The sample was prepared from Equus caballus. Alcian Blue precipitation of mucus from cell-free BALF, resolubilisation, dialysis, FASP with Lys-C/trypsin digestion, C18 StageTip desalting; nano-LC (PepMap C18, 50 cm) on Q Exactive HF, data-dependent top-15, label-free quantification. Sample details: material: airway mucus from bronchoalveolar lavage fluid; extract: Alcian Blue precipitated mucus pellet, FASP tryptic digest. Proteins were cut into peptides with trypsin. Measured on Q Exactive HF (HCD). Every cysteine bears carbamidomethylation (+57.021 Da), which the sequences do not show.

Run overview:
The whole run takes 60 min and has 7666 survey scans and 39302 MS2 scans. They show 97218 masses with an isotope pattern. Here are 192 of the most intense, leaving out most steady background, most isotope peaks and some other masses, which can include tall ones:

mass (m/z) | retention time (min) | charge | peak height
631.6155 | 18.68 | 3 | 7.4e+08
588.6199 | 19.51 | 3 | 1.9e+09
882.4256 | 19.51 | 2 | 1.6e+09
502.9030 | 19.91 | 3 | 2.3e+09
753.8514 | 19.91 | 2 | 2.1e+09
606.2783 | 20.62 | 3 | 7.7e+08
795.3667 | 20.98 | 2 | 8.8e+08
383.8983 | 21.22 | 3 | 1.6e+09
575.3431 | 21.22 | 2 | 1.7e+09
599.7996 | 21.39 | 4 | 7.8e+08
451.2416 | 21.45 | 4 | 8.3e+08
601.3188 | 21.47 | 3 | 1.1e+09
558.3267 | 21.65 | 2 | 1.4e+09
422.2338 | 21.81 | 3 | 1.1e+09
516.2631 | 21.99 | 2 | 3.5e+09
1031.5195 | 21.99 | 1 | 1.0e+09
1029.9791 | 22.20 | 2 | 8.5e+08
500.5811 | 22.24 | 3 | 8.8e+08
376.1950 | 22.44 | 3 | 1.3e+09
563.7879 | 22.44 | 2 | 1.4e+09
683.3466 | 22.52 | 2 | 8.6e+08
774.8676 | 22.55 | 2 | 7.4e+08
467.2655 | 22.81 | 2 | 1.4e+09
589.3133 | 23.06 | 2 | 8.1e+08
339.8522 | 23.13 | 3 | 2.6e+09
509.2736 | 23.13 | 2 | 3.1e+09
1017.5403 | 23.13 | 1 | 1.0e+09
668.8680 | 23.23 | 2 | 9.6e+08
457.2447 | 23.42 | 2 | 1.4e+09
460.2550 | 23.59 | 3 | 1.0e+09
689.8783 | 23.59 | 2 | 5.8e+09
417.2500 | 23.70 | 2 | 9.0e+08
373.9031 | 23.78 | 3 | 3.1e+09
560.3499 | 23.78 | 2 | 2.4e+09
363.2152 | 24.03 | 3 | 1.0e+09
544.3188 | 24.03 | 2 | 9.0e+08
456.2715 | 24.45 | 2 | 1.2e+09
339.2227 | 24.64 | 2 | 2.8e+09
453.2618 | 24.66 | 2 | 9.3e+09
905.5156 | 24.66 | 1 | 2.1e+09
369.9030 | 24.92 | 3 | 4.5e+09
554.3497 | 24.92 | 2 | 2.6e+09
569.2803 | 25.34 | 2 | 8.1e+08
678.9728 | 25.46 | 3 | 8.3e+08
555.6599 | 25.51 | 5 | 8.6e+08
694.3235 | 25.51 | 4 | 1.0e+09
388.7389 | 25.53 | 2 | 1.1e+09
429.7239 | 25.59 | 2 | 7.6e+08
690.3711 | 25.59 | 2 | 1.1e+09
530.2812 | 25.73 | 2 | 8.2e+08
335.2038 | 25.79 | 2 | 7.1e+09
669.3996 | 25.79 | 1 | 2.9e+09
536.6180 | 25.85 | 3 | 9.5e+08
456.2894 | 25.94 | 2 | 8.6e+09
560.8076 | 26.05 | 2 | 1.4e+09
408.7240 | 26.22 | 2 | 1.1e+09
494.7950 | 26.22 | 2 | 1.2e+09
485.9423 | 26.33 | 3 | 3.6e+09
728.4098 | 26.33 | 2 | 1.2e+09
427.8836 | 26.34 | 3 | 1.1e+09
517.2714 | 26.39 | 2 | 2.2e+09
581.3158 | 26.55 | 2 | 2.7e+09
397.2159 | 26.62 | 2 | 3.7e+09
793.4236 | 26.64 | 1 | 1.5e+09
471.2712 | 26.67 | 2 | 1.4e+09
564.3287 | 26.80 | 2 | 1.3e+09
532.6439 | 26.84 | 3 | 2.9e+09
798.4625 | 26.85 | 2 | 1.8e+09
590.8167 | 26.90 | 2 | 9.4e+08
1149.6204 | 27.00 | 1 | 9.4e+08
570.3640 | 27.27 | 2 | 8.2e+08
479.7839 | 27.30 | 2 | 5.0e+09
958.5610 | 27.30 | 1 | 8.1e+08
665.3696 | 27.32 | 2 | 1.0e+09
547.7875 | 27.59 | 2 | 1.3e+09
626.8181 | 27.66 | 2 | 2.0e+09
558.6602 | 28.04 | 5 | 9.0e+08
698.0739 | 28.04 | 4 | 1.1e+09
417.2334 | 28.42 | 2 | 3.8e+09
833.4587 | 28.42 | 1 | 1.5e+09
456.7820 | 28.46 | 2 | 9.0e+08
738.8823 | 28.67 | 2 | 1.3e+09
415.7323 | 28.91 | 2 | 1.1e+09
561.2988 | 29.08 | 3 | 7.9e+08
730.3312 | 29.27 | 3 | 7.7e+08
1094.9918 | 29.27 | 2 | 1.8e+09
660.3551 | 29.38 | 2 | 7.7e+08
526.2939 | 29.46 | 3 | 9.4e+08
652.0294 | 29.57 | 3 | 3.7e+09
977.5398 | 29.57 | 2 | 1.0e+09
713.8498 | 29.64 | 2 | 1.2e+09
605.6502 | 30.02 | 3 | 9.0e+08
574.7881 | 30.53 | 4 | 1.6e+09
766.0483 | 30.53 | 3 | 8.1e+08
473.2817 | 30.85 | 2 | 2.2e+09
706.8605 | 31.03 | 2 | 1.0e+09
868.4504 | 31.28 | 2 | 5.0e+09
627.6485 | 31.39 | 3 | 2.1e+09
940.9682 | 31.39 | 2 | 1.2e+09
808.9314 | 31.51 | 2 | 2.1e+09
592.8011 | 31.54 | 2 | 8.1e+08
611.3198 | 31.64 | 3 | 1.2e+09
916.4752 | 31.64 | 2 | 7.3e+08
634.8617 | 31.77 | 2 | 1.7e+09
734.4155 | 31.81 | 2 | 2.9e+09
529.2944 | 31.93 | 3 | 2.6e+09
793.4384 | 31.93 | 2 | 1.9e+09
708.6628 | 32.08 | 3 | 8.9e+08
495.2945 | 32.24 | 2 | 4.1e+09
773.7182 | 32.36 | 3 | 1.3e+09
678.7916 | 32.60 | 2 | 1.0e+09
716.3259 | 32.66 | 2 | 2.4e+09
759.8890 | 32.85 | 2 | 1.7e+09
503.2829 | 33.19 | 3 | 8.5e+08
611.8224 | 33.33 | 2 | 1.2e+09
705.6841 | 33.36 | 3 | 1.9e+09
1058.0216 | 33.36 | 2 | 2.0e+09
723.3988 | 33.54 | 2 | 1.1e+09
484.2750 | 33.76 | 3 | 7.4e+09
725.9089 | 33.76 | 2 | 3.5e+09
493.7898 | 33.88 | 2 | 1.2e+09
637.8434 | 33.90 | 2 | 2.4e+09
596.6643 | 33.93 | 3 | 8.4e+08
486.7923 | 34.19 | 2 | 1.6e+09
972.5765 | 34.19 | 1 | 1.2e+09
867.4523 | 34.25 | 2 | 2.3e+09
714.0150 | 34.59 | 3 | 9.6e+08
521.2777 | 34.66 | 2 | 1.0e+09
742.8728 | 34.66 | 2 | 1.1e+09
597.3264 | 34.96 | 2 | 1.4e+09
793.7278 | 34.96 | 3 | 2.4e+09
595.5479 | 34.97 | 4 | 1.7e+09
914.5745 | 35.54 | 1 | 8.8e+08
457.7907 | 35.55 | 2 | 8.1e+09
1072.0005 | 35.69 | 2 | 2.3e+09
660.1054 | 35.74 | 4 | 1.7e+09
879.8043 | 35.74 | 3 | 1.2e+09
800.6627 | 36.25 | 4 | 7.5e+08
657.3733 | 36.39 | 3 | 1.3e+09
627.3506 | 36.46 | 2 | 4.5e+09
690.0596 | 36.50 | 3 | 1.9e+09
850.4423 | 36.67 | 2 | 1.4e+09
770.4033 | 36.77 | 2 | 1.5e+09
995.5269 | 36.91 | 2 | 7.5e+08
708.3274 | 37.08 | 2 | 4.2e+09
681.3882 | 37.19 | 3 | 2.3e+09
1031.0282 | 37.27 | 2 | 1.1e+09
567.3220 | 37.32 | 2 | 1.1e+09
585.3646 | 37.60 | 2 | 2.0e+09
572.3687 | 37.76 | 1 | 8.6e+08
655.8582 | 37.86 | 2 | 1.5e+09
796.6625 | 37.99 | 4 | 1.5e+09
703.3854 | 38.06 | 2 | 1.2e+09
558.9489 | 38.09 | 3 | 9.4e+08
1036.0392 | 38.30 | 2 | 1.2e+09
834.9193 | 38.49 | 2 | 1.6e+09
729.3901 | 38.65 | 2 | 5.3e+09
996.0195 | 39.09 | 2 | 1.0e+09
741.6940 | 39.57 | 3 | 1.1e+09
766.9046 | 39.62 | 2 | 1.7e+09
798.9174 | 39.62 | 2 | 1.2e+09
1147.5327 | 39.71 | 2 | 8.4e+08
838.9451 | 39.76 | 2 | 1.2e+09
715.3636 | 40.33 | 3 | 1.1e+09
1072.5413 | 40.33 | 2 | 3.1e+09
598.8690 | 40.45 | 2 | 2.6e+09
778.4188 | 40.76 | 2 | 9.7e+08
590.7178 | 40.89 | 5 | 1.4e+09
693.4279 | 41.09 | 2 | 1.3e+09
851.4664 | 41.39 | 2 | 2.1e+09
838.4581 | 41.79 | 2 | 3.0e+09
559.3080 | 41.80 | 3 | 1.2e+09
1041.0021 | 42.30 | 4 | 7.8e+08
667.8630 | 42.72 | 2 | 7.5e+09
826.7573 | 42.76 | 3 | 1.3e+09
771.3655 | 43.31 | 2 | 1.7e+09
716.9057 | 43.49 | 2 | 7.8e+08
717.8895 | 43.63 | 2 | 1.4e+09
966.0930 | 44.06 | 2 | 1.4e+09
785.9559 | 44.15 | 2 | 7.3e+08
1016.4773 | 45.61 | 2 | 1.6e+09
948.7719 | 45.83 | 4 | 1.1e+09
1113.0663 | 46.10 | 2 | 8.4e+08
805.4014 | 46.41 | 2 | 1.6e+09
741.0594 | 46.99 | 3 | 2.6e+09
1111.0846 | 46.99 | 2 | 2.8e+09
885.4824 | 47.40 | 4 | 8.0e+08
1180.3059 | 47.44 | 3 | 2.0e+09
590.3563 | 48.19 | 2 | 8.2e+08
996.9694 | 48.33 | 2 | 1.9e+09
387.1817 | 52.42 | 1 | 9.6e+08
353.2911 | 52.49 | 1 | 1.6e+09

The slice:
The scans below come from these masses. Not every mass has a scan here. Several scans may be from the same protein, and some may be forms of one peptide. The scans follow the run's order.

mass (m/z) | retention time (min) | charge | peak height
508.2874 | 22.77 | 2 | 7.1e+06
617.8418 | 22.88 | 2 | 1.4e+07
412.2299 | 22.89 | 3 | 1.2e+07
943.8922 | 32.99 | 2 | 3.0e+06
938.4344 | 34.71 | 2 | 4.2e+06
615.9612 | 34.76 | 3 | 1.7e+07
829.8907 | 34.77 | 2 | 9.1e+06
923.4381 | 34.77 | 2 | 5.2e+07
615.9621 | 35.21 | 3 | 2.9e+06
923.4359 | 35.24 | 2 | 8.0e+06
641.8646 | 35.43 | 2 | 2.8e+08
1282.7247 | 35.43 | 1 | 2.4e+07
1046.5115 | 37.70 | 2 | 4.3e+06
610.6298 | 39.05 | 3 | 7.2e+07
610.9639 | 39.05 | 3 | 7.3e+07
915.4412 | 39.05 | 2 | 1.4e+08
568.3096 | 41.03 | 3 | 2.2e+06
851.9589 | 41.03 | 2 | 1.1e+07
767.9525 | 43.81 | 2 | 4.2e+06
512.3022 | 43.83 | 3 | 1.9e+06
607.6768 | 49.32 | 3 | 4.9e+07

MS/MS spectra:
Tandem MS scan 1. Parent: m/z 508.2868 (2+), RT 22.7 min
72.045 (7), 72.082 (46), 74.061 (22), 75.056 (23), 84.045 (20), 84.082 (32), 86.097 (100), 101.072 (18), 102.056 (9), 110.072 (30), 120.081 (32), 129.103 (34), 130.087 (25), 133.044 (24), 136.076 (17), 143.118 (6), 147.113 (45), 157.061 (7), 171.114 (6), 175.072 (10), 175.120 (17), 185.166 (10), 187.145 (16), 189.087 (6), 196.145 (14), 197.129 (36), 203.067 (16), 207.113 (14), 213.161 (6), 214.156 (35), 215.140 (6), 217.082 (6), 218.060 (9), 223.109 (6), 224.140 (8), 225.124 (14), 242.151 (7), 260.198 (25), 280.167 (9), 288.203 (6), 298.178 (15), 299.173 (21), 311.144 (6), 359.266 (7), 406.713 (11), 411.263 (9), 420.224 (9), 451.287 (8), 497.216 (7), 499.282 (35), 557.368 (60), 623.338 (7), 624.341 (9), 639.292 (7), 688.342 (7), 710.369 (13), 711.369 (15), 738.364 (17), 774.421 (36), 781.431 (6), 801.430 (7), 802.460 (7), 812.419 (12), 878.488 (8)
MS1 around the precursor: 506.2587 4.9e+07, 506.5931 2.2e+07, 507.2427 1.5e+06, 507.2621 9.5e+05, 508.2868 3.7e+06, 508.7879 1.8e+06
Fragment assignments: 147.113 [y1]; 260.198 [y2]; 359.266 [y3]; 557.368 [y5]; 774.421 [y7]; 242.151 [b2]; 299.173 [b3]; 129.103 [y1-H2O]; 130.087 [y1-NH3]; 224.140 [b2-H2O]; 225.124 [b2-NH3]; 639.292 [b6-H2O]; 738.364 [b7-H2O]; 101.072 [a1]; 214.156 [a2]; 499.282 [parent-H2O++]; 143.118 [internal LG-CO]; 171.114 [internal LG]; 185.166 [internal VI-CO]; 213.161 [internal VI]; 218.060 [internal GC]; 280.167 [internal PTV-H2O]; 298.178 [internal PTV]; 411.263 [internal PTVI]; 72.082 [Imm-V]; 74.061 [Imm-T]; 84.045 [Imm-Q-NH3]; 84.082 [Imm-K-NH3]; 86.097 [Imm-L/I]; 133.044 [Imm-C(cam)]
Potential peptides:
* QLGCPTVIK (confident)
Source protein: Scavenger receptor cysteine-rich type 1 protein M130 (CD163, A0A9L0SDX4)

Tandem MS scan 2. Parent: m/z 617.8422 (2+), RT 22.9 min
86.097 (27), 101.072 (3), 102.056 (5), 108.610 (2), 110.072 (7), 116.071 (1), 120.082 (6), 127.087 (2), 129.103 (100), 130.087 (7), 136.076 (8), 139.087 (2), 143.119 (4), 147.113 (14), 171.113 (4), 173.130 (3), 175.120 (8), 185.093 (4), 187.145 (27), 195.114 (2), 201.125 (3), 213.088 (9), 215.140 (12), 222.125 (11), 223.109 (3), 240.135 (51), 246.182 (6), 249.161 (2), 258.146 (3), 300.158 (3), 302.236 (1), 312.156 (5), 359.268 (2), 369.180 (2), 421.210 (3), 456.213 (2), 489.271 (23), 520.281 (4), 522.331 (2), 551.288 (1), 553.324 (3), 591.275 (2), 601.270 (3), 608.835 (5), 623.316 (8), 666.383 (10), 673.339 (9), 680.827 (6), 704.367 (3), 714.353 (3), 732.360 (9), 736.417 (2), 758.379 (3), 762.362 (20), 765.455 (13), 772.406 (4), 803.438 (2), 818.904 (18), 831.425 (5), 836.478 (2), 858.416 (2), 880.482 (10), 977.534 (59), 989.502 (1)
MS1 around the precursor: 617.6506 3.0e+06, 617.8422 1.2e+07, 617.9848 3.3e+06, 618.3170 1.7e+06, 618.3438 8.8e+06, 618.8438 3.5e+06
Fragment assignments: 147.113 [y1]; 246.182 [y2]; 359.268 [y3]; 522.331 [y4]; 666.383 [y6]; 765.455 [y7]; 880.482 [y8]; 977.534 [y9]; 489.271 [y9++]; 553.324 [y10++]; 258.146 [b2]; 989.502 [b9]; 129.103 [y1-H2O]; 130.087 [y1-NH3]; 240.135 [b2-H2O]; 551.288 [b5-H2O]; 102.056 [a1]; 608.835 [parent-H2O++]; 185.093 [internal PD-CO]; 213.088 [internal PD]; 312.156 [internal PDV]; 369.180 [internal PDVG]; 421.210 [internal GSYL]; 456.213 [internal PDVGS]; 86.097 [Imm-L/I]; 136.076 [Imm-Y]
Potential peptides:
* EKPDVGSYLVK (confident)
Source protein: Lysosome-associated membrane glycoprotein 2 (LAMP2, A0A3Q2GWY0)

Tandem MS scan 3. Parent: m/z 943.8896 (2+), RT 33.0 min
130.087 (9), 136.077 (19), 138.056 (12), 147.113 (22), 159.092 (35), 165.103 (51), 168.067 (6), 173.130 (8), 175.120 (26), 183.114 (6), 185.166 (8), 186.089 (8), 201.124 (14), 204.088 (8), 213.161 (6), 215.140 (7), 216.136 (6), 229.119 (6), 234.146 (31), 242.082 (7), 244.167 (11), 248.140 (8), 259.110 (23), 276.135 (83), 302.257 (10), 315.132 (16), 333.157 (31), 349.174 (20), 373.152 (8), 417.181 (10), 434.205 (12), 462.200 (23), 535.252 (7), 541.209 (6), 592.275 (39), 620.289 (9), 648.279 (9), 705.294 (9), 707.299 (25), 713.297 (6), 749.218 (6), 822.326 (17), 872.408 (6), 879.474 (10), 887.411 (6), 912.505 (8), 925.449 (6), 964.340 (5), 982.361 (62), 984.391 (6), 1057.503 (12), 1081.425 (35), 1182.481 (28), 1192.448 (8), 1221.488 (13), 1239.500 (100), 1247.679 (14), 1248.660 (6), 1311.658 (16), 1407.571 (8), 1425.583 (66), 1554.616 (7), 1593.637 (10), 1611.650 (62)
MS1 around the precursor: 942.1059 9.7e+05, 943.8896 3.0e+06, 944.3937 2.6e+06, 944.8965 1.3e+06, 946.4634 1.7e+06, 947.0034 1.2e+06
Fragment assignments: 147.113 [y1]; 234.146 [y2]; 349.174 [y3]; 535.252 [y4]; 592.275 [y5]; 707.299 [y6]; 822.326 [y7]; 982.361 [y8]; 1081.425 [y9]; 541.209 [y9++]; 1182.481 [y10]; 1239.500 [y11]; 1425.583 [y12]; 713.297 [y12++]; 1554.616 [y13]; 1611.650 [y14]; 276.135 [b2]; 333.157 [b3]; 462.200 [b4]; 648.279 [b5]; 705.294 [b6]; 130.087 [y1-NH3]; 216.136 [y2-H2O]; 964.340 [y8-H2O]; 1221.488 [y11-H2O]; 1407.571 [y12-H2O]; 1593.637 [y14-H2O]; 259.110 [b2-NH3]; 887.411 [b8-H2O]; 248.140 [a2]; 434.205 [a4]; 620.289 [a5]; 173.130 [internal TV-CO]; 183.114 [internal TV-H2O]; 186.089 [internal QG]; 201.124 [internal TV]; 315.132 [internal QGE]; 373.152 [internal GEW]; 159.092 [Imm-W]
Potential peptides:
* FQGEWGTVCDDGWDSK (confident)
Source protein: Scavenger receptor cysteine-rich type 1 protein M130 (CD163, A0A9L0SDX4)

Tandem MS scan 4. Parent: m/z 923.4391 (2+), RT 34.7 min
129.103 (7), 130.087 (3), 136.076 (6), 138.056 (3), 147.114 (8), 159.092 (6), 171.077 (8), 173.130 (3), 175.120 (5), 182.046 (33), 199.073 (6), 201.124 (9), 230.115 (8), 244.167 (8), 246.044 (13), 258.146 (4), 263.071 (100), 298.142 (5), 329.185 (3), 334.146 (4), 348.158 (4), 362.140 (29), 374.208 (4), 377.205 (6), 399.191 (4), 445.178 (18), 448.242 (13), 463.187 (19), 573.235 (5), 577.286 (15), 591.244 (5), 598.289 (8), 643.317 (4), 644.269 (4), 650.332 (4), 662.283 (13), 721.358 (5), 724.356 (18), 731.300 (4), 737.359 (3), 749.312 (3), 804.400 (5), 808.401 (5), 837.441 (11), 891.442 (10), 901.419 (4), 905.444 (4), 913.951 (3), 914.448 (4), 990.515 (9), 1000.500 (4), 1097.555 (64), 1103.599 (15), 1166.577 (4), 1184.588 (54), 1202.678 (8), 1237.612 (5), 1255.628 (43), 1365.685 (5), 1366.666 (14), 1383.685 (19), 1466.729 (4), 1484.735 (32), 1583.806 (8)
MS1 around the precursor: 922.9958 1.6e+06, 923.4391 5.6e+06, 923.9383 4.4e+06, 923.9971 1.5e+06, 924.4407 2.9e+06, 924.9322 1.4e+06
Fragment assignments: 147.114 [y1]; 377.205 [y3]; 448.242 [y4]; 577.286 [y5]; 724.356 [y6]; 837.441 [y7]; 1000.500 [y8]; 1097.555 [y9]; 1184.588 [y10]; 1255.628 [y11]; 1383.685 [y12]; 1484.735 [y13]; 1583.806 [y14]; 263.071 [b2]; 362.140 [b3]; 463.187 [b4]; 591.244 [b5]; 662.283 [b6]; 749.312 [b7]; 129.103 [y1-H2O]; 130.087 [y1-NH3]; 258.146 [y2-H2O]; 1166.577 [y10-H2O]; 1237.612 [y11-H2O]; 1365.685 [y12-H2O]; 1366.666 [y12-NH3]; 1466.729 [y13-H2O]; 199.073 [b2-CH4SO]; 298.142 [b3-CH4SO]; 399.191 [b4-CH4SO]; 445.178 [b4-H2O]; 573.235 [b5-H2O]; 598.289 [b6-CH4SO]; 644.269 [b6-H2O]; 731.300 [b7-H2O]; 334.146 [a3]; 891.442 [parent-CH4SO++]; 173.130 [internal VT-CO]; 201.124 [internal VT]; 230.115 [internal TQ]; 329.185 [internal VTQ]; 348.158 [internal M(+15.99)VT]; 374.208 [internal PYL]; 721.358 [internal PYLFEA]; 136.076 [Imm-Y]
Potential peptides:
* DM(+15.99)VTQASPYLFEATEK (confident)
Source protein: Calcium-activated chloride channel regulator 1 (CLCA1, Q2TU62)

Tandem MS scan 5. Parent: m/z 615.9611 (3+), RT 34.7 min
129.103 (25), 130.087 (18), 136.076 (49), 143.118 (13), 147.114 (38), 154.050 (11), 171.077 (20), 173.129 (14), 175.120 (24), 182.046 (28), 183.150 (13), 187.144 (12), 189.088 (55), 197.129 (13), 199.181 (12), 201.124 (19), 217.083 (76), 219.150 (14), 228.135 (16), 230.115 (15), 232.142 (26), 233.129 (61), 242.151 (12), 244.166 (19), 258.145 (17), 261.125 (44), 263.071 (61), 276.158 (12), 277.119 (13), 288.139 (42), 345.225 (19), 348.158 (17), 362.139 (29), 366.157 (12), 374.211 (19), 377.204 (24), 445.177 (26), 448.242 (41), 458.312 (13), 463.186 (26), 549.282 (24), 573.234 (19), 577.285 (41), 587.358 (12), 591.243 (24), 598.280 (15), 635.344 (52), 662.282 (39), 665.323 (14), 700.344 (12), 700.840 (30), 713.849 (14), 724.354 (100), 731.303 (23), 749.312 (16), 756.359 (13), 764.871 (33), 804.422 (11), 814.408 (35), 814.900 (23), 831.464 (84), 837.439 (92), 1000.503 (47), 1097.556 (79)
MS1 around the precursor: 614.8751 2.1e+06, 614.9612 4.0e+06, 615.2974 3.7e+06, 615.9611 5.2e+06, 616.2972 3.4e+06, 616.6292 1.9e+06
Same neutral mass as scan 4, at another charge and at about the same time. Shared peaks include scan 4's y1, y3, y4, y5, y6, y7, y8 and y9.
Fragment assignments: 147.114 [y1]; 276.158 [y2]; 377.204 [y3]; 448.242 [y4]; 577.285 [y5]; 724.354 [y6]; 837.439 [y7]; 1000.503 [y8]; 1097.556 [y9]; 549.282 [y9++]; 263.071 [b2]; 362.139 [b3]; 463.186 [b4]; 591.243 [b5]; 662.282 [b6]; 749.312 [b7]; 129.103 [y1-H2O]; 130.087 [y1-NH3]; 258.145 [y2-H2O]; 445.177 [b4-H2O]; 573.234 [b5-H2O]; 731.303 [b7-H2O]; 173.129 [internal VT-CO]; 201.124 [internal VT]; 230.115 [internal TQ]; 233.129 [internal PY-CO]; 261.125 [internal PY]; 277.119 [internal FE]; 348.158 [internal M(+15.99)VT]; 374.211 [internal PYL]; 136.076 [Imm-Y]
Potential peptides:
* DM(+15.99)VTQASPYLFEATEK (confident)
Source protein: Calcium-activated chloride channel regulator 1 (CLCA1, Q2TU62)

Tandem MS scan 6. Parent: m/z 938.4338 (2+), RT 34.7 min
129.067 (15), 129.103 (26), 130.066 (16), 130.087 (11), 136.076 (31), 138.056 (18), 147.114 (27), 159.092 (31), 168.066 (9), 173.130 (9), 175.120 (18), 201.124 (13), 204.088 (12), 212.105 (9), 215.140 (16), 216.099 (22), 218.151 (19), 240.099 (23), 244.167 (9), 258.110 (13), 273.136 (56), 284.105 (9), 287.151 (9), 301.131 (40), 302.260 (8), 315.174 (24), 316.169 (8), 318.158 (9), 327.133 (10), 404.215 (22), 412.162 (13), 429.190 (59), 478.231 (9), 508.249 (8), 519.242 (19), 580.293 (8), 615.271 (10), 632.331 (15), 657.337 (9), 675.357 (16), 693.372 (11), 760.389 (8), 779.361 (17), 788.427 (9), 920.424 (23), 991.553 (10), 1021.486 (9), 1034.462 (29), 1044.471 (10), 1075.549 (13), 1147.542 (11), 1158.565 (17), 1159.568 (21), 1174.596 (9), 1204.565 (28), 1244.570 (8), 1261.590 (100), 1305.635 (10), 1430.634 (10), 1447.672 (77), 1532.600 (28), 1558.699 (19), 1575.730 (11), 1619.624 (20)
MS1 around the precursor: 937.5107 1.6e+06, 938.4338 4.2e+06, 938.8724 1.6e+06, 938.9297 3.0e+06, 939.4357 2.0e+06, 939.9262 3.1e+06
Fragment assignments: 147.114 [y1]; 218.151 [y2]; 404.215 [y4]; 519.242 [y5]; 632.331 [y6]; 760.389 [y7]; 920.424 [y8]; 1034.462 [y9]; 1147.542 [y10]; 1204.565 [y11]; 1261.590 [y12]; 1447.672 [y13]; 1575.730 [y14]; 301.131 [b2]; 429.190 [b3]; 615.271 [b4]; 129.103 [y1-H2O]; 130.087 [y1-NH3]; 201.124 [y2-NH3]; 1244.570 [y12-NH3]; 1430.634 [y13-NH3]; 1558.699 [y14-NH3]; 779.361 [y14-H2O++]; 284.105 [b2-NH3]; 412.162 [b3-NH3]; 273.136 [a2]; 240.099 [internal GEA-H2O]; 258.110 [internal GEA]; 159.092 [Imm-W]
Potential peptides:
* NWQWGGLNCQLDGEAK (confident)
Source protein: Scavenger receptor cysteine-rich type 1 protein M130 (CD163, A0A9L0SDX4)

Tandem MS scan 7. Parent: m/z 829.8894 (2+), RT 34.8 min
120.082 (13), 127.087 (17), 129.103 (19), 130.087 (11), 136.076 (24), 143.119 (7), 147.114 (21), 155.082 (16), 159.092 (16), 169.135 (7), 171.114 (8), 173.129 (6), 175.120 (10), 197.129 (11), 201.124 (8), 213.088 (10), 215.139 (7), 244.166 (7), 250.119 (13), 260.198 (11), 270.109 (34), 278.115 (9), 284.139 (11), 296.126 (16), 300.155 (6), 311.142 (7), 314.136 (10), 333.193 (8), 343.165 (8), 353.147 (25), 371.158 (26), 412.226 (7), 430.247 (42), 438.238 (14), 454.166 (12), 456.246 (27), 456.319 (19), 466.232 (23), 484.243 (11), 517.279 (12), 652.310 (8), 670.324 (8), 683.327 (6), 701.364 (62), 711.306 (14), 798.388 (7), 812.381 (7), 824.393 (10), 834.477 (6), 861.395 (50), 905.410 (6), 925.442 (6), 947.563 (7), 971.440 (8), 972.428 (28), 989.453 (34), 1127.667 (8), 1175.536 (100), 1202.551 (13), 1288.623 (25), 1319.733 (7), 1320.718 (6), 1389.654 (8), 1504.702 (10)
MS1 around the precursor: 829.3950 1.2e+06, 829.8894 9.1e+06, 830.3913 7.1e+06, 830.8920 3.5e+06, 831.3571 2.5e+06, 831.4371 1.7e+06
Fragment assignments: 147.114 [y1]; 333.193 [y2]; 430.247 [y3]; 517.279 [y4]; 701.364 [y6]; 861.395 [y7]; 989.453 [y8]; 1175.536 [y9]; 1288.623 [y10]; 1504.702 [y12]; 155.082 [b2]; 270.109 [b3]; 371.158 [b4]; 484.243 [b5]; 670.324 [b6]; 798.388 [b7]; 129.103 [y1-H2O]; 130.087 [y1-NH3]; 971.440 [y8-H2O]; 972.428 [y8-NH3]; 353.147 [b4-H2O]; 466.232 [b5-H2O]; 652.310 [b6-H2O]; 127.087 [a2]; 343.165 [a4]; 456.246 [a5]; 197.129 [internal TL-H2O]; 213.088 [internal PD]; 215.139 [internal TL]; 284.139 [internal PW]; 296.126 [internal PDT-H2O]; 314.136 [internal PDT]; 159.092 [Imm-W]
Potential peptides:
* GPDTLWQCPSSPWK (confident)
Source protein: Scavenger receptor cysteine-rich type 1 protein M130 (CD163, A0A9L0SDX4)

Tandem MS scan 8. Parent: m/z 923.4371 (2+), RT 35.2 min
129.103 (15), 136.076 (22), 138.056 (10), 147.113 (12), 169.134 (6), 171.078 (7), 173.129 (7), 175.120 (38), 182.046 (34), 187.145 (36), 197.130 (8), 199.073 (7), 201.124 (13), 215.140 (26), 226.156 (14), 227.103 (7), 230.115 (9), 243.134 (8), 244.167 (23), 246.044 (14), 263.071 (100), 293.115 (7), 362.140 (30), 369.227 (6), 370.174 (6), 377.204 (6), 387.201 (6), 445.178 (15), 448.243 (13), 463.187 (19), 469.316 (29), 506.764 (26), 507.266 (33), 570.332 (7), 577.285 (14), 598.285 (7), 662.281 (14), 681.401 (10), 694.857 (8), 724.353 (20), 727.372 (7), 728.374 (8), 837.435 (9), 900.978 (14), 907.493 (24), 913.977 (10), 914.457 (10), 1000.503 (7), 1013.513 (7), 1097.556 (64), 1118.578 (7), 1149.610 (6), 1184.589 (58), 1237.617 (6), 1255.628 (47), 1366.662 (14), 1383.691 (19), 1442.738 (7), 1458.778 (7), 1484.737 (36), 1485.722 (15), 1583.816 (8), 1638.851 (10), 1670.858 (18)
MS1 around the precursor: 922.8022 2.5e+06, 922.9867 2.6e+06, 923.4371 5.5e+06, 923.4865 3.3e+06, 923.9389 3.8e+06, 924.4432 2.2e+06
Same neutral mass as scan 5, at another charge and at about the same time. Shared peaks include scan 5's y1, y3, y4, y5, y6, y7, y8 and y9.
Fragment assignments: 147.113 [y1]; 377.204 [y3]; 448.243 [y4]; 577.285 [y5]; 724.353 [y6]; 837.435 [y7]; 1000.503 [y8]; 1097.556 [y9]; 1184.589 [y10]; 1255.628 [y11]; 1383.691 [y12]; 1484.737 [y13]; 1583.816 [y14]; 263.071 [b2]; 362.140 [b3]; 463.187 [b4]; 662.281 [b6]; 129.103 [y1-H2O]; 1237.617 [y11-H2O]; 1366.662 [y12-NH3]; 199.073 [b2-CH4SO]; 445.178 [b4-H2O]; 598.285 [b6-CH4SO]; 173.129 [internal VT-CO]; 201.124 [internal VT]; 230.115 [internal TQ]; 136.076 [Imm-Y]
Potential peptides:
* DM(+15.99)VTQASPYLFEATEK (confident)
Source protein: Calcium-activated chloride channel regulator 1 (CLCA1, Q2TU62)

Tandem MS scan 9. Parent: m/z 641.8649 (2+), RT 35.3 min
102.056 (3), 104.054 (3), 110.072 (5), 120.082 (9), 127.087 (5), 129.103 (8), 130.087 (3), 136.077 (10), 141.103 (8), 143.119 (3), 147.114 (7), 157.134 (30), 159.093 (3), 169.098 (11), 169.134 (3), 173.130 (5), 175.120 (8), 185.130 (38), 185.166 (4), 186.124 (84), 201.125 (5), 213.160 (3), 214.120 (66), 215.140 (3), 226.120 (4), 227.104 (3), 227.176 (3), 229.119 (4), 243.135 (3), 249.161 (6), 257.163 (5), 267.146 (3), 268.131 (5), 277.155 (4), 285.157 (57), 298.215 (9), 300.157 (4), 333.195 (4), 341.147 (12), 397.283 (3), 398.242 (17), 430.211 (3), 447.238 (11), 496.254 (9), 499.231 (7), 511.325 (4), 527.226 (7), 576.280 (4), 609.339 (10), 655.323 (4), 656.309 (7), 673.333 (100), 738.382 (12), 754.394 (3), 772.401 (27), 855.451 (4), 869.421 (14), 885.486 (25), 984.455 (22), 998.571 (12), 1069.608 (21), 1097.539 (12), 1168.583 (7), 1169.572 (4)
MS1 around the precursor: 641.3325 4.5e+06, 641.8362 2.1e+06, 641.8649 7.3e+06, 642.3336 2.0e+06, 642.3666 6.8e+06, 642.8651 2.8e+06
Fragment assignments: 147.114 [y1]; 333.195 [y2]; 447.238 [y3]; 576.280 [y4]; 673.333 [y5]; 772.401 [y6]; 885.486 [y7]; 998.571 [y8]; 1069.608 [y9]; 214.120 [b2]; 285.157 [b3]; 398.242 [b4]; 511.325 [b5]; 129.103 [y1-H2O]; 130.087 [y1-NH3]; 430.211 [y3-NH3]; 655.323 [y5-H2O]; 656.309 [y5-NH3]; 754.394 [y6-H2O]; 267.146 [b3-H2O]; 268.131 [b3-NH3]; 186.124 [a2]; 257.163 [a3]; 185.166 [internal LV-CO]; 213.160 [internal LV]; 227.104 [internal PE]; 227.176 [internal IL]; 341.147 [internal PEN]; 397.283 [internal VAIL]; 527.226 [internal PENW]; 102.056 [Imm-E]; 159.093 [Imm-W]
Potential peptides:
* NVAILVPENWK (confident)
Source protein: Calcium-activated chloride channel regulator 1 (CLCA1, Q2TU62)
Likely co-fragmented peptide: LALDMEISAYR/2 at m/z 641.33, with 175.120 [y1]; 185.130 [b2]; 298.215 [b3]; 496.254 [y4]; 609.339 [y5]; 738.382 [y6]; 869.421 [y7]; 984.455 [y8]; 1097.539 [y9]

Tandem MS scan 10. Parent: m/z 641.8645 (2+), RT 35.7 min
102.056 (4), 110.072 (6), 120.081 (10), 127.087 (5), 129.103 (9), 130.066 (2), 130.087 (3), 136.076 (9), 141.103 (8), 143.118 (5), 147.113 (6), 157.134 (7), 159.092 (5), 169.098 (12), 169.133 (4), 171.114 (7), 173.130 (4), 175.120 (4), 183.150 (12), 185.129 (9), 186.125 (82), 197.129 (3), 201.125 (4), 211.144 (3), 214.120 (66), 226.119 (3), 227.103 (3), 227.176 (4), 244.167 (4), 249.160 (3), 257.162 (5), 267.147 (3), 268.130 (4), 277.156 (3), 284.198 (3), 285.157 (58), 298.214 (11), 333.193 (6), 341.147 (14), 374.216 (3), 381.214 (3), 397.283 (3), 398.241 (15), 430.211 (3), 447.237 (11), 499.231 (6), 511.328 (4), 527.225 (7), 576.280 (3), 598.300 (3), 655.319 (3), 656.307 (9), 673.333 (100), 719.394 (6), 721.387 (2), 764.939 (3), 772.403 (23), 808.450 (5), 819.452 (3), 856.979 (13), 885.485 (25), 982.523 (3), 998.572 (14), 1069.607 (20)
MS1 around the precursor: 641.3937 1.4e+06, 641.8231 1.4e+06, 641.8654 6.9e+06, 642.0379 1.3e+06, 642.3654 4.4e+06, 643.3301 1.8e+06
The same precursor as scan 9 and at about the same time. The peaks in common include that scan's y2, y3, y4, y5, y6, y7, y8 and y9.
Fragment assignments: 147.113 [y1]; 333.193 [y2]; 447.237 [y3]; 576.280 [y4]; 673.333 [y5]; 772.403 [y6]; 885.485 [y7]; 998.572 [y8]; 1069.607 [y9]; 214.120 [b2]; 285.157 [b3]; 398.241 [b4]; 511.328 [b5]; 129.103 [y1-H2O]; 130.087 [y1-NH3]; 430.211 [y3-NH3]; 655.319 [y5-H2O]; 656.307 [y5-NH3]; 267.147 [b3-H2O]; 268.130 [b3-NH3]; 381.214 [b4-NH3]; 186.125 [a2]; 257.162 [a3]; 143.118 [internal VA-CO]; 157.134 [internal AI-CO]; 169.133 [internal VP-CO]; 171.114 [internal VA]; 185.129 [internal AI]; 197.129 [internal VP]; 227.103 [internal PE]; 227.176 [internal IL]; 284.198 [internal VAI]; 298.214 [internal AIL]; 341.147 [internal PEN]; 397.283 [internal VAIL]; 527.225 [internal PENW]; 102.056 [Imm-E]; 159.092 [Imm-W]
Potential peptides:
* NVAILVPENWK (confident)
Source protein: Calcium-activated chloride channel regulator 1 (CLCA1, Q2TU62)

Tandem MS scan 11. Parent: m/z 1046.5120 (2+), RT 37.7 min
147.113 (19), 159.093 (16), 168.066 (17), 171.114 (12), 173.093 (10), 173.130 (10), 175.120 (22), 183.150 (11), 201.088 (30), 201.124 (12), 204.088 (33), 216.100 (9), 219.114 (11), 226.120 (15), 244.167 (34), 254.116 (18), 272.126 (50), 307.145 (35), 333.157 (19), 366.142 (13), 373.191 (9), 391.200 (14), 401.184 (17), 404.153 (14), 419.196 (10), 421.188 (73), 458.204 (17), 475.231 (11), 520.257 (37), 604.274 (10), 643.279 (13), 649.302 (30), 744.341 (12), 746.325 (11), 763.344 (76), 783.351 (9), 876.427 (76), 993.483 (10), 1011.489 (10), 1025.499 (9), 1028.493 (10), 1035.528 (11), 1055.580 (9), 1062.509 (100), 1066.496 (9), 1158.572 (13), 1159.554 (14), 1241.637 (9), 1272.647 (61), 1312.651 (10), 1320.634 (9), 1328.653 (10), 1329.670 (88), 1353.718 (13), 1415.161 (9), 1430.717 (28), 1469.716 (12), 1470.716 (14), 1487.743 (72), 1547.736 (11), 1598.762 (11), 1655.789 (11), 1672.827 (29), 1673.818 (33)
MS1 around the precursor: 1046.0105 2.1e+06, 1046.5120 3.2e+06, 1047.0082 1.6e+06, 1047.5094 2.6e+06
Fragment assignments: 147.113 [y1]; 307.145 [y2]; 421.188 [y3]; 520.257 [y4]; 649.302 [y5]; 763.344 [y6]; 876.427 [y7]; 1062.509 [y8]; 1272.647 [y10]; 1329.670 [y11]; 1430.717 [y12]; 1487.743 [y13]; 1672.827 [y15]; 201.088 [b2]; 272.126 [b3]; 419.196 [b4]; 604.274 [b6]; 746.325 [y6-NH3]; 1158.572 [y9-NH3]; 1312.651 [y11-NH3]; 1469.716 [y13-H2O]; 1470.716 [y13-NH3]; 1598.762 [y14-NH3]; 1655.789 [y15-NH3]; 254.116 [b3-H2O]; 401.184 [b4-H2O]; 458.204 [b5-H2O]; 744.341 [b8-H2O]; 1011.489 [b11-H2O]; 173.093 [a2]; 391.200 [a4]; 216.100 [internal GTG]; 219.114 [internal AF]; 333.157 [internal FGQ]; 159.093 [Imm-W]; 1673.818 [y15 isotope]
Potential peptides:
* EAAFGQGTGPIWLNEVNCK picked at isotope +1 (confident)
Source protein: Scavenger receptor cysteine-rich type 1 protein M130 (CD163, A0A9L0SDX4)

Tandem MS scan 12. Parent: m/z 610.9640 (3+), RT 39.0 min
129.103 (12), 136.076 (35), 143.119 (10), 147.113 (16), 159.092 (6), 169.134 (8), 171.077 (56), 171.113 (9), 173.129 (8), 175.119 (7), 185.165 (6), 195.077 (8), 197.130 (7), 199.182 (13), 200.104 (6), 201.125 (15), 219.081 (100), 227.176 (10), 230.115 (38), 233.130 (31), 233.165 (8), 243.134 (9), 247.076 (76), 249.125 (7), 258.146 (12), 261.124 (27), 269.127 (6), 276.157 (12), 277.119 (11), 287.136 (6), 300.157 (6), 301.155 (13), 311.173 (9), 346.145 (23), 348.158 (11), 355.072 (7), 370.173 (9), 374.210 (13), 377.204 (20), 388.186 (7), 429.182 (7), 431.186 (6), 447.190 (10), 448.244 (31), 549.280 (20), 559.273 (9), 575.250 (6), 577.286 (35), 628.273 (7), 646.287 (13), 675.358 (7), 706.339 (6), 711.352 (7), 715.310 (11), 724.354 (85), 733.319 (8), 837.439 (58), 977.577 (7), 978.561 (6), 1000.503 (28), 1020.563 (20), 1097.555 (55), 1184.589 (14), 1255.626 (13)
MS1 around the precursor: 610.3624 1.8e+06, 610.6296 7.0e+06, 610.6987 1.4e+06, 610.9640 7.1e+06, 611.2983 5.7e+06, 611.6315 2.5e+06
Fragment assignments: 147.113 [y1]; 276.157 [y2]; 377.204 [y3]; 448.244 [y4]; 577.286 [y5]; 724.354 [y6]; 837.439 [y7]; 1000.503 [y8]; 1097.555 [y9]; 549.280 [y9++]; 1184.589 [y10]; 1255.626 [y11]; 247.076 [b2]; 346.145 [b3]; 447.190 [b4]; 575.250 [b5]; 646.287 [b6]; 733.319 [b7]; 129.103 [y1-H2O]; 258.146 [y2-H2O]; 559.273 [y5-H2O]; 706.339 [y6-H2O]; 429.182 [b4-H2O]; 628.273 [b6-H2O]; 715.310 [b7-H2O]; 219.081 [a2]; 173.129 [internal VT-CO]; 200.104 [internal QA]; 201.125 [internal VT]; 230.115 [internal TQ]; 233.130 [internal PY-CO]; 249.125 [internal FE-CO]; 261.124 [internal PY]; 269.127 [internal QAS-H2O]; 277.119 [internal FE]; 287.136 [internal QAS]; 301.155 [internal TQA]; 348.158 [internal SPY]; 374.210 [internal PYL]; 388.186 [internal TQAS]; 136.076 [Imm-Y]
Potential peptides:
* DMVTQASPYLFEATEK picked at isotope +1 (confident)
Source protein: Calcium-activated chloride channel regulator 1 (CLCA1, Q2TU62)

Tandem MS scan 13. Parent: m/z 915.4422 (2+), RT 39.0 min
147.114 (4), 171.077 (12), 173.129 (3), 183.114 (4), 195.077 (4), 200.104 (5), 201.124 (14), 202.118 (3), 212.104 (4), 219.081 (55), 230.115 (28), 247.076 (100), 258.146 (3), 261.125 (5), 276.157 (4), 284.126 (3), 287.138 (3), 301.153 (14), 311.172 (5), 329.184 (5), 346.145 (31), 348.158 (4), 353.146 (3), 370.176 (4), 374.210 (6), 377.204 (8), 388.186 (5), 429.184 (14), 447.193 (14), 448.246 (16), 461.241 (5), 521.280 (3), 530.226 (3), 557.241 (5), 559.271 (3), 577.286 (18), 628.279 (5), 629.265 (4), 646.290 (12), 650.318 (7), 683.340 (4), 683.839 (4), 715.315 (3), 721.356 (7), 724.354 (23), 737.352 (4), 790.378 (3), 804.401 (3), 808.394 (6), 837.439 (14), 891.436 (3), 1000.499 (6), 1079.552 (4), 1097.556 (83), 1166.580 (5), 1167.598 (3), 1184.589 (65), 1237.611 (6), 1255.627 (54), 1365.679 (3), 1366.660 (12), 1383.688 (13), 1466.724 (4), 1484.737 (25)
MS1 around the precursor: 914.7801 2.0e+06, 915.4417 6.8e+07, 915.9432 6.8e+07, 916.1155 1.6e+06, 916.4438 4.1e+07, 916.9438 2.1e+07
Relative to scan 8, this peptide measures about 15.99 Da lighter. Shared peaks include scan 8's y6, y7, y8, y9, y10, y11, y12 and y13. Shifted by that mass: scan 8's b2 to 247.076, b3 to 346.145, b4 to 447.193, b6 to 646.290.
Fragment assignments: 147.114 [y1]; 276.157 [y2]; 377.204 [y3]; 448.246 [y4]; 577.286 [y5]; 724.354 [y6]; 837.439 [y7]; 1000.499 [y8]; 1097.556 [y9]; 1184.589 [y10]; 1255.627 [y11]; 1383.688 [y12]; 1484.737 [y13]; 247.076 [b2]; 346.145 [b3]; 447.193 [b4]; 646.290 [b6]; 258.146 [y2-H2O]; 559.271 [y5-H2O]; 1079.552 [y9-H2O]; 1166.580 [y10-H2O]; 1237.611 [y11-H2O]; 1365.679 [y12-H2O]; 1366.660 [y12-NH3]; 683.340 [y12-H2O++]; 683.839 [y12-NH3++]; 1466.724 [y13-H2O]; 429.184 [b4-H2O]; 557.241 [b5-H2O]; 628.279 [b6-H2O]; 629.265 [b6-NH3]; 715.315 [b7-H2O]; 219.081 [a2]; 173.129 [internal VT-CO]; 183.114 [internal VT-H2O]; 200.104 [internal QA]; 201.124 [internal VT]; 202.118 [internal TQ-CO]; 212.104 [internal TQ-H2O]; 230.115 [internal TQ]; 261.125 [internal PY]; 287.138 [internal QAS]; 301.153 [internal TQA]; 311.172 [internal VTQ-H2O]; 329.184 [internal VTQ]; 348.158 [internal SPY]; 374.210 [internal PYL]; 388.186 [internal TQAS]; 461.241 [internal SPYL]; 521.280 [internal PYLF]; 650.318 [internal PYLFE]; 721.356 [internal PYLFEA]
Potential peptides:
* DMVTQASPYLFEATEK (confident)
Source protein: Calcium-activated chloride channel regulator 1 (CLCA1, Q2TU62)

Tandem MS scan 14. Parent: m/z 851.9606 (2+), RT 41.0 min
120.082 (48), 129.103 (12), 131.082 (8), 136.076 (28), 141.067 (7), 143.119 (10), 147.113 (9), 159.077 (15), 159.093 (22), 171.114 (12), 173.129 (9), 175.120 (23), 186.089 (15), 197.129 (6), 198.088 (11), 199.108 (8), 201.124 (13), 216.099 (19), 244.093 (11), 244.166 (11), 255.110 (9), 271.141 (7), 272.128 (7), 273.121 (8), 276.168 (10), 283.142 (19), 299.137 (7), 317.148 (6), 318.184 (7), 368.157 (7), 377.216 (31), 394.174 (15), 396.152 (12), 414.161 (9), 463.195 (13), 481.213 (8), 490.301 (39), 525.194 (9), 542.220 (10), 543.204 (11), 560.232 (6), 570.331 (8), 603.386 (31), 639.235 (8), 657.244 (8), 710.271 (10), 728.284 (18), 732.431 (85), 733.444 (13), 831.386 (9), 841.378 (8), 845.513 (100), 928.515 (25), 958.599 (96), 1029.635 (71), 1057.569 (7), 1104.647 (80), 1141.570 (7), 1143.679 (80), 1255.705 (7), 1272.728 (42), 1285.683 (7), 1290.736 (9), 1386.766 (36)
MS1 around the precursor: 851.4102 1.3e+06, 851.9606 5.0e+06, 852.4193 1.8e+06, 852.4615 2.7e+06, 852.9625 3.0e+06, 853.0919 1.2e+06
Fragment assignments: 175.120 [y1]; 276.168 [y2]; 377.216 [y3]; 490.301 [y4]; 603.386 [y5]; 732.431 [y6]; 845.513 [y7]; 958.599 [y8]; 1029.635 [y9]; 1143.679 [y10]; 1272.728 [y11]; 1386.766 [y12]; 159.077 [b2]; 216.099 [b3]; 317.148 [b4]; 560.232 [b6]; 1255.705 [y11-NH3]; 141.067 [b2-H2O]; 198.088 [b3-H2O]; 299.137 [b4-H2O]; 414.161 [b5-NH3]; 542.220 [b6-H2O]; 543.204 [b6-NH3]; 728.284 [b8-NH3]; 841.378 [b9-NH3]; 131.082 [a2]; 186.089 [internal NA]; 244.093 [internal NE]; 255.110 [internal GTN-H2O]; 273.121 [internal GTN]
Potential peptides:
* GTGTNENALIEILTTR (confident)
Source protein: Annexin (ANXA3, A0A9L0TQ30)

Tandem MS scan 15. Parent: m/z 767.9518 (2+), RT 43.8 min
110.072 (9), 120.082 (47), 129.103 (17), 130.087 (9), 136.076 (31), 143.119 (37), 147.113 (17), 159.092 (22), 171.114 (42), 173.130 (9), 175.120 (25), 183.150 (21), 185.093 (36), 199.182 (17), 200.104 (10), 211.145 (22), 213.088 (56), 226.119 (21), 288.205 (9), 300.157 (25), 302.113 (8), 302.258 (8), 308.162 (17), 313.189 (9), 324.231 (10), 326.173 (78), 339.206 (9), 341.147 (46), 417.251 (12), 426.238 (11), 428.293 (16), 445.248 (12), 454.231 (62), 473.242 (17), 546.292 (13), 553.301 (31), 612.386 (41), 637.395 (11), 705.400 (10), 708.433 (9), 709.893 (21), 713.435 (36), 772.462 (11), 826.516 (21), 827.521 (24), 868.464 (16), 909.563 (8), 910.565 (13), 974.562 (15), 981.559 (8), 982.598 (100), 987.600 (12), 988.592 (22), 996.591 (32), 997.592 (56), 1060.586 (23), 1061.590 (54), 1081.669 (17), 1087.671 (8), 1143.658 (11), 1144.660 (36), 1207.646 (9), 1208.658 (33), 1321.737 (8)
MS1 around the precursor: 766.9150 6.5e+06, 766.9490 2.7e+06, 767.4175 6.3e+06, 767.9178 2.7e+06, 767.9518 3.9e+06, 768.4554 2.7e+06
Fragment assignments: 147.113 [y1]; 417.251 [y4]; 546.292 [y5]; 772.462 [y7]; 982.598 [y9]; 1081.669 [y10]; 213.088 [b2]; 341.147 [b3]; 454.231 [b4]; 553.301 [b5]; 129.103 [y1-H2O]; 130.087 [y1-NH3]; 185.093 [a2]; 426.238 [a4]; 324.231 [internal PIL]; 339.206 [internal PQL]; 637.395 [internal PILIEA]
Potential peptides:
* DPQLVPILIEAAQK (confident)
Source protein: Sterol-4-alpha-carboxylate 3-dehydrogenase, decarboxylating (NSDHL, F6V9H5)

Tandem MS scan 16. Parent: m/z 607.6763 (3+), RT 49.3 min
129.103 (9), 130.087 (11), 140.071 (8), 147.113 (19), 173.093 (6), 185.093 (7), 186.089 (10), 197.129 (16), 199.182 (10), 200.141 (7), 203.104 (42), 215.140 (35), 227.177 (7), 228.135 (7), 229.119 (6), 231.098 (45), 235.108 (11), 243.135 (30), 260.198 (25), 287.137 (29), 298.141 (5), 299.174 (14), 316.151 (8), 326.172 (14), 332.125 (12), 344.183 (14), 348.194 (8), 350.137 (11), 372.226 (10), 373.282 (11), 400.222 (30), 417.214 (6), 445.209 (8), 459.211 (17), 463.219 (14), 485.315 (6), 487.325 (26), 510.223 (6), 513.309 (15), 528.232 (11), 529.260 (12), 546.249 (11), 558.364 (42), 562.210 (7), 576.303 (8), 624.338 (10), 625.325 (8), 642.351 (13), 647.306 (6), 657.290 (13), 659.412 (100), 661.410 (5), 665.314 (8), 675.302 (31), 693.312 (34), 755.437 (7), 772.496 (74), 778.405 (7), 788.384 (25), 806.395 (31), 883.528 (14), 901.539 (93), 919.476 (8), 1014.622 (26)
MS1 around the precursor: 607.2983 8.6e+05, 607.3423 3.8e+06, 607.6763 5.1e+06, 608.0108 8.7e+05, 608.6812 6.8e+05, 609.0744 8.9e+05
Fragment assignments: no assignments
Potential peptides: unknown

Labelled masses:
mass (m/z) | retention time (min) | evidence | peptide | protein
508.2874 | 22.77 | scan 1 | QLGCPTVIK | CD163
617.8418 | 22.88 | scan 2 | EKPDVGSYLVK | LAMP2
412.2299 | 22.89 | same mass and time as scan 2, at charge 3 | EKPDVGSYLVK | LAMP2
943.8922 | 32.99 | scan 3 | FQGEWGTVCDDGWDSK | CD163
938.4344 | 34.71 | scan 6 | NWQWGGLNCQLDGEAK | CD163
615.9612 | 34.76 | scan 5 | DM(+15.99)VTQASPYLFEATEK | CLCA1
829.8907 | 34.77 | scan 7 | GPDTLWQCPSSPWK | CD163
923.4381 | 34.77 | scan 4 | DM(+15.99)VTQASPYLFEATEK | CLCA1
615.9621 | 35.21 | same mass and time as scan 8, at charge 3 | DM(+15.99)VTQASPYLFEATEK | CLCA1
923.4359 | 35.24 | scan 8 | DM(+15.99)VTQASPYLFEATEK | CLCA1
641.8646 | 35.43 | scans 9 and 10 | NVAILVPENWK | CLCA1
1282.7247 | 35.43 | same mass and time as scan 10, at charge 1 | NVAILVPENWK | CLCA1
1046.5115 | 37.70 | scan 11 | EAAFGQGTGPIWLNEVNCK picked at isotope +1 | CD163
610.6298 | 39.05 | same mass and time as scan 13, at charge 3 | DMVTQASPYLFEATEK | CLCA1
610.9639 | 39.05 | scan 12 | DMVTQASPYLFEATEK picked at isotope +1 | CLCA1
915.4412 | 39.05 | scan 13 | DMVTQASPYLFEATEK | CLCA1
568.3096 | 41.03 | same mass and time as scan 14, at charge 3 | GTGTNENALIEILTTR | ANXA3
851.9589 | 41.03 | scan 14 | GTGTNENALIEILTTR | ANXA3
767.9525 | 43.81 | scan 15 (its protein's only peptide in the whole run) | DPQLVPILIEAAQK | NSDHL (rests on one peptide)
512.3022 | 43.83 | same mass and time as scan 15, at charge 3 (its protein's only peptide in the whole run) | DPQLVPILIEAAQK | NSDHL (rests on one peptide)
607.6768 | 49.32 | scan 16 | unknown | -

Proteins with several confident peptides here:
- Scans 1, 3, 6, 7 and 11: 5 peptides of Scavenger receptor cysteine-rich type 1 protein M130 (CD163, A0A9L0SDX4). These scans cover residues 114-122, 305-320, 476-491, 920-933 and 1003-1021 of its 1136 residues.
- Scans 4, 5, 8, 9, 10, 12 and 13: 2 peptides of Calcium-activated chloride channel regulator 1 (CLCA1, Q2TU62). These scans cover residues 55-70 and 76-86 of its 913 residues.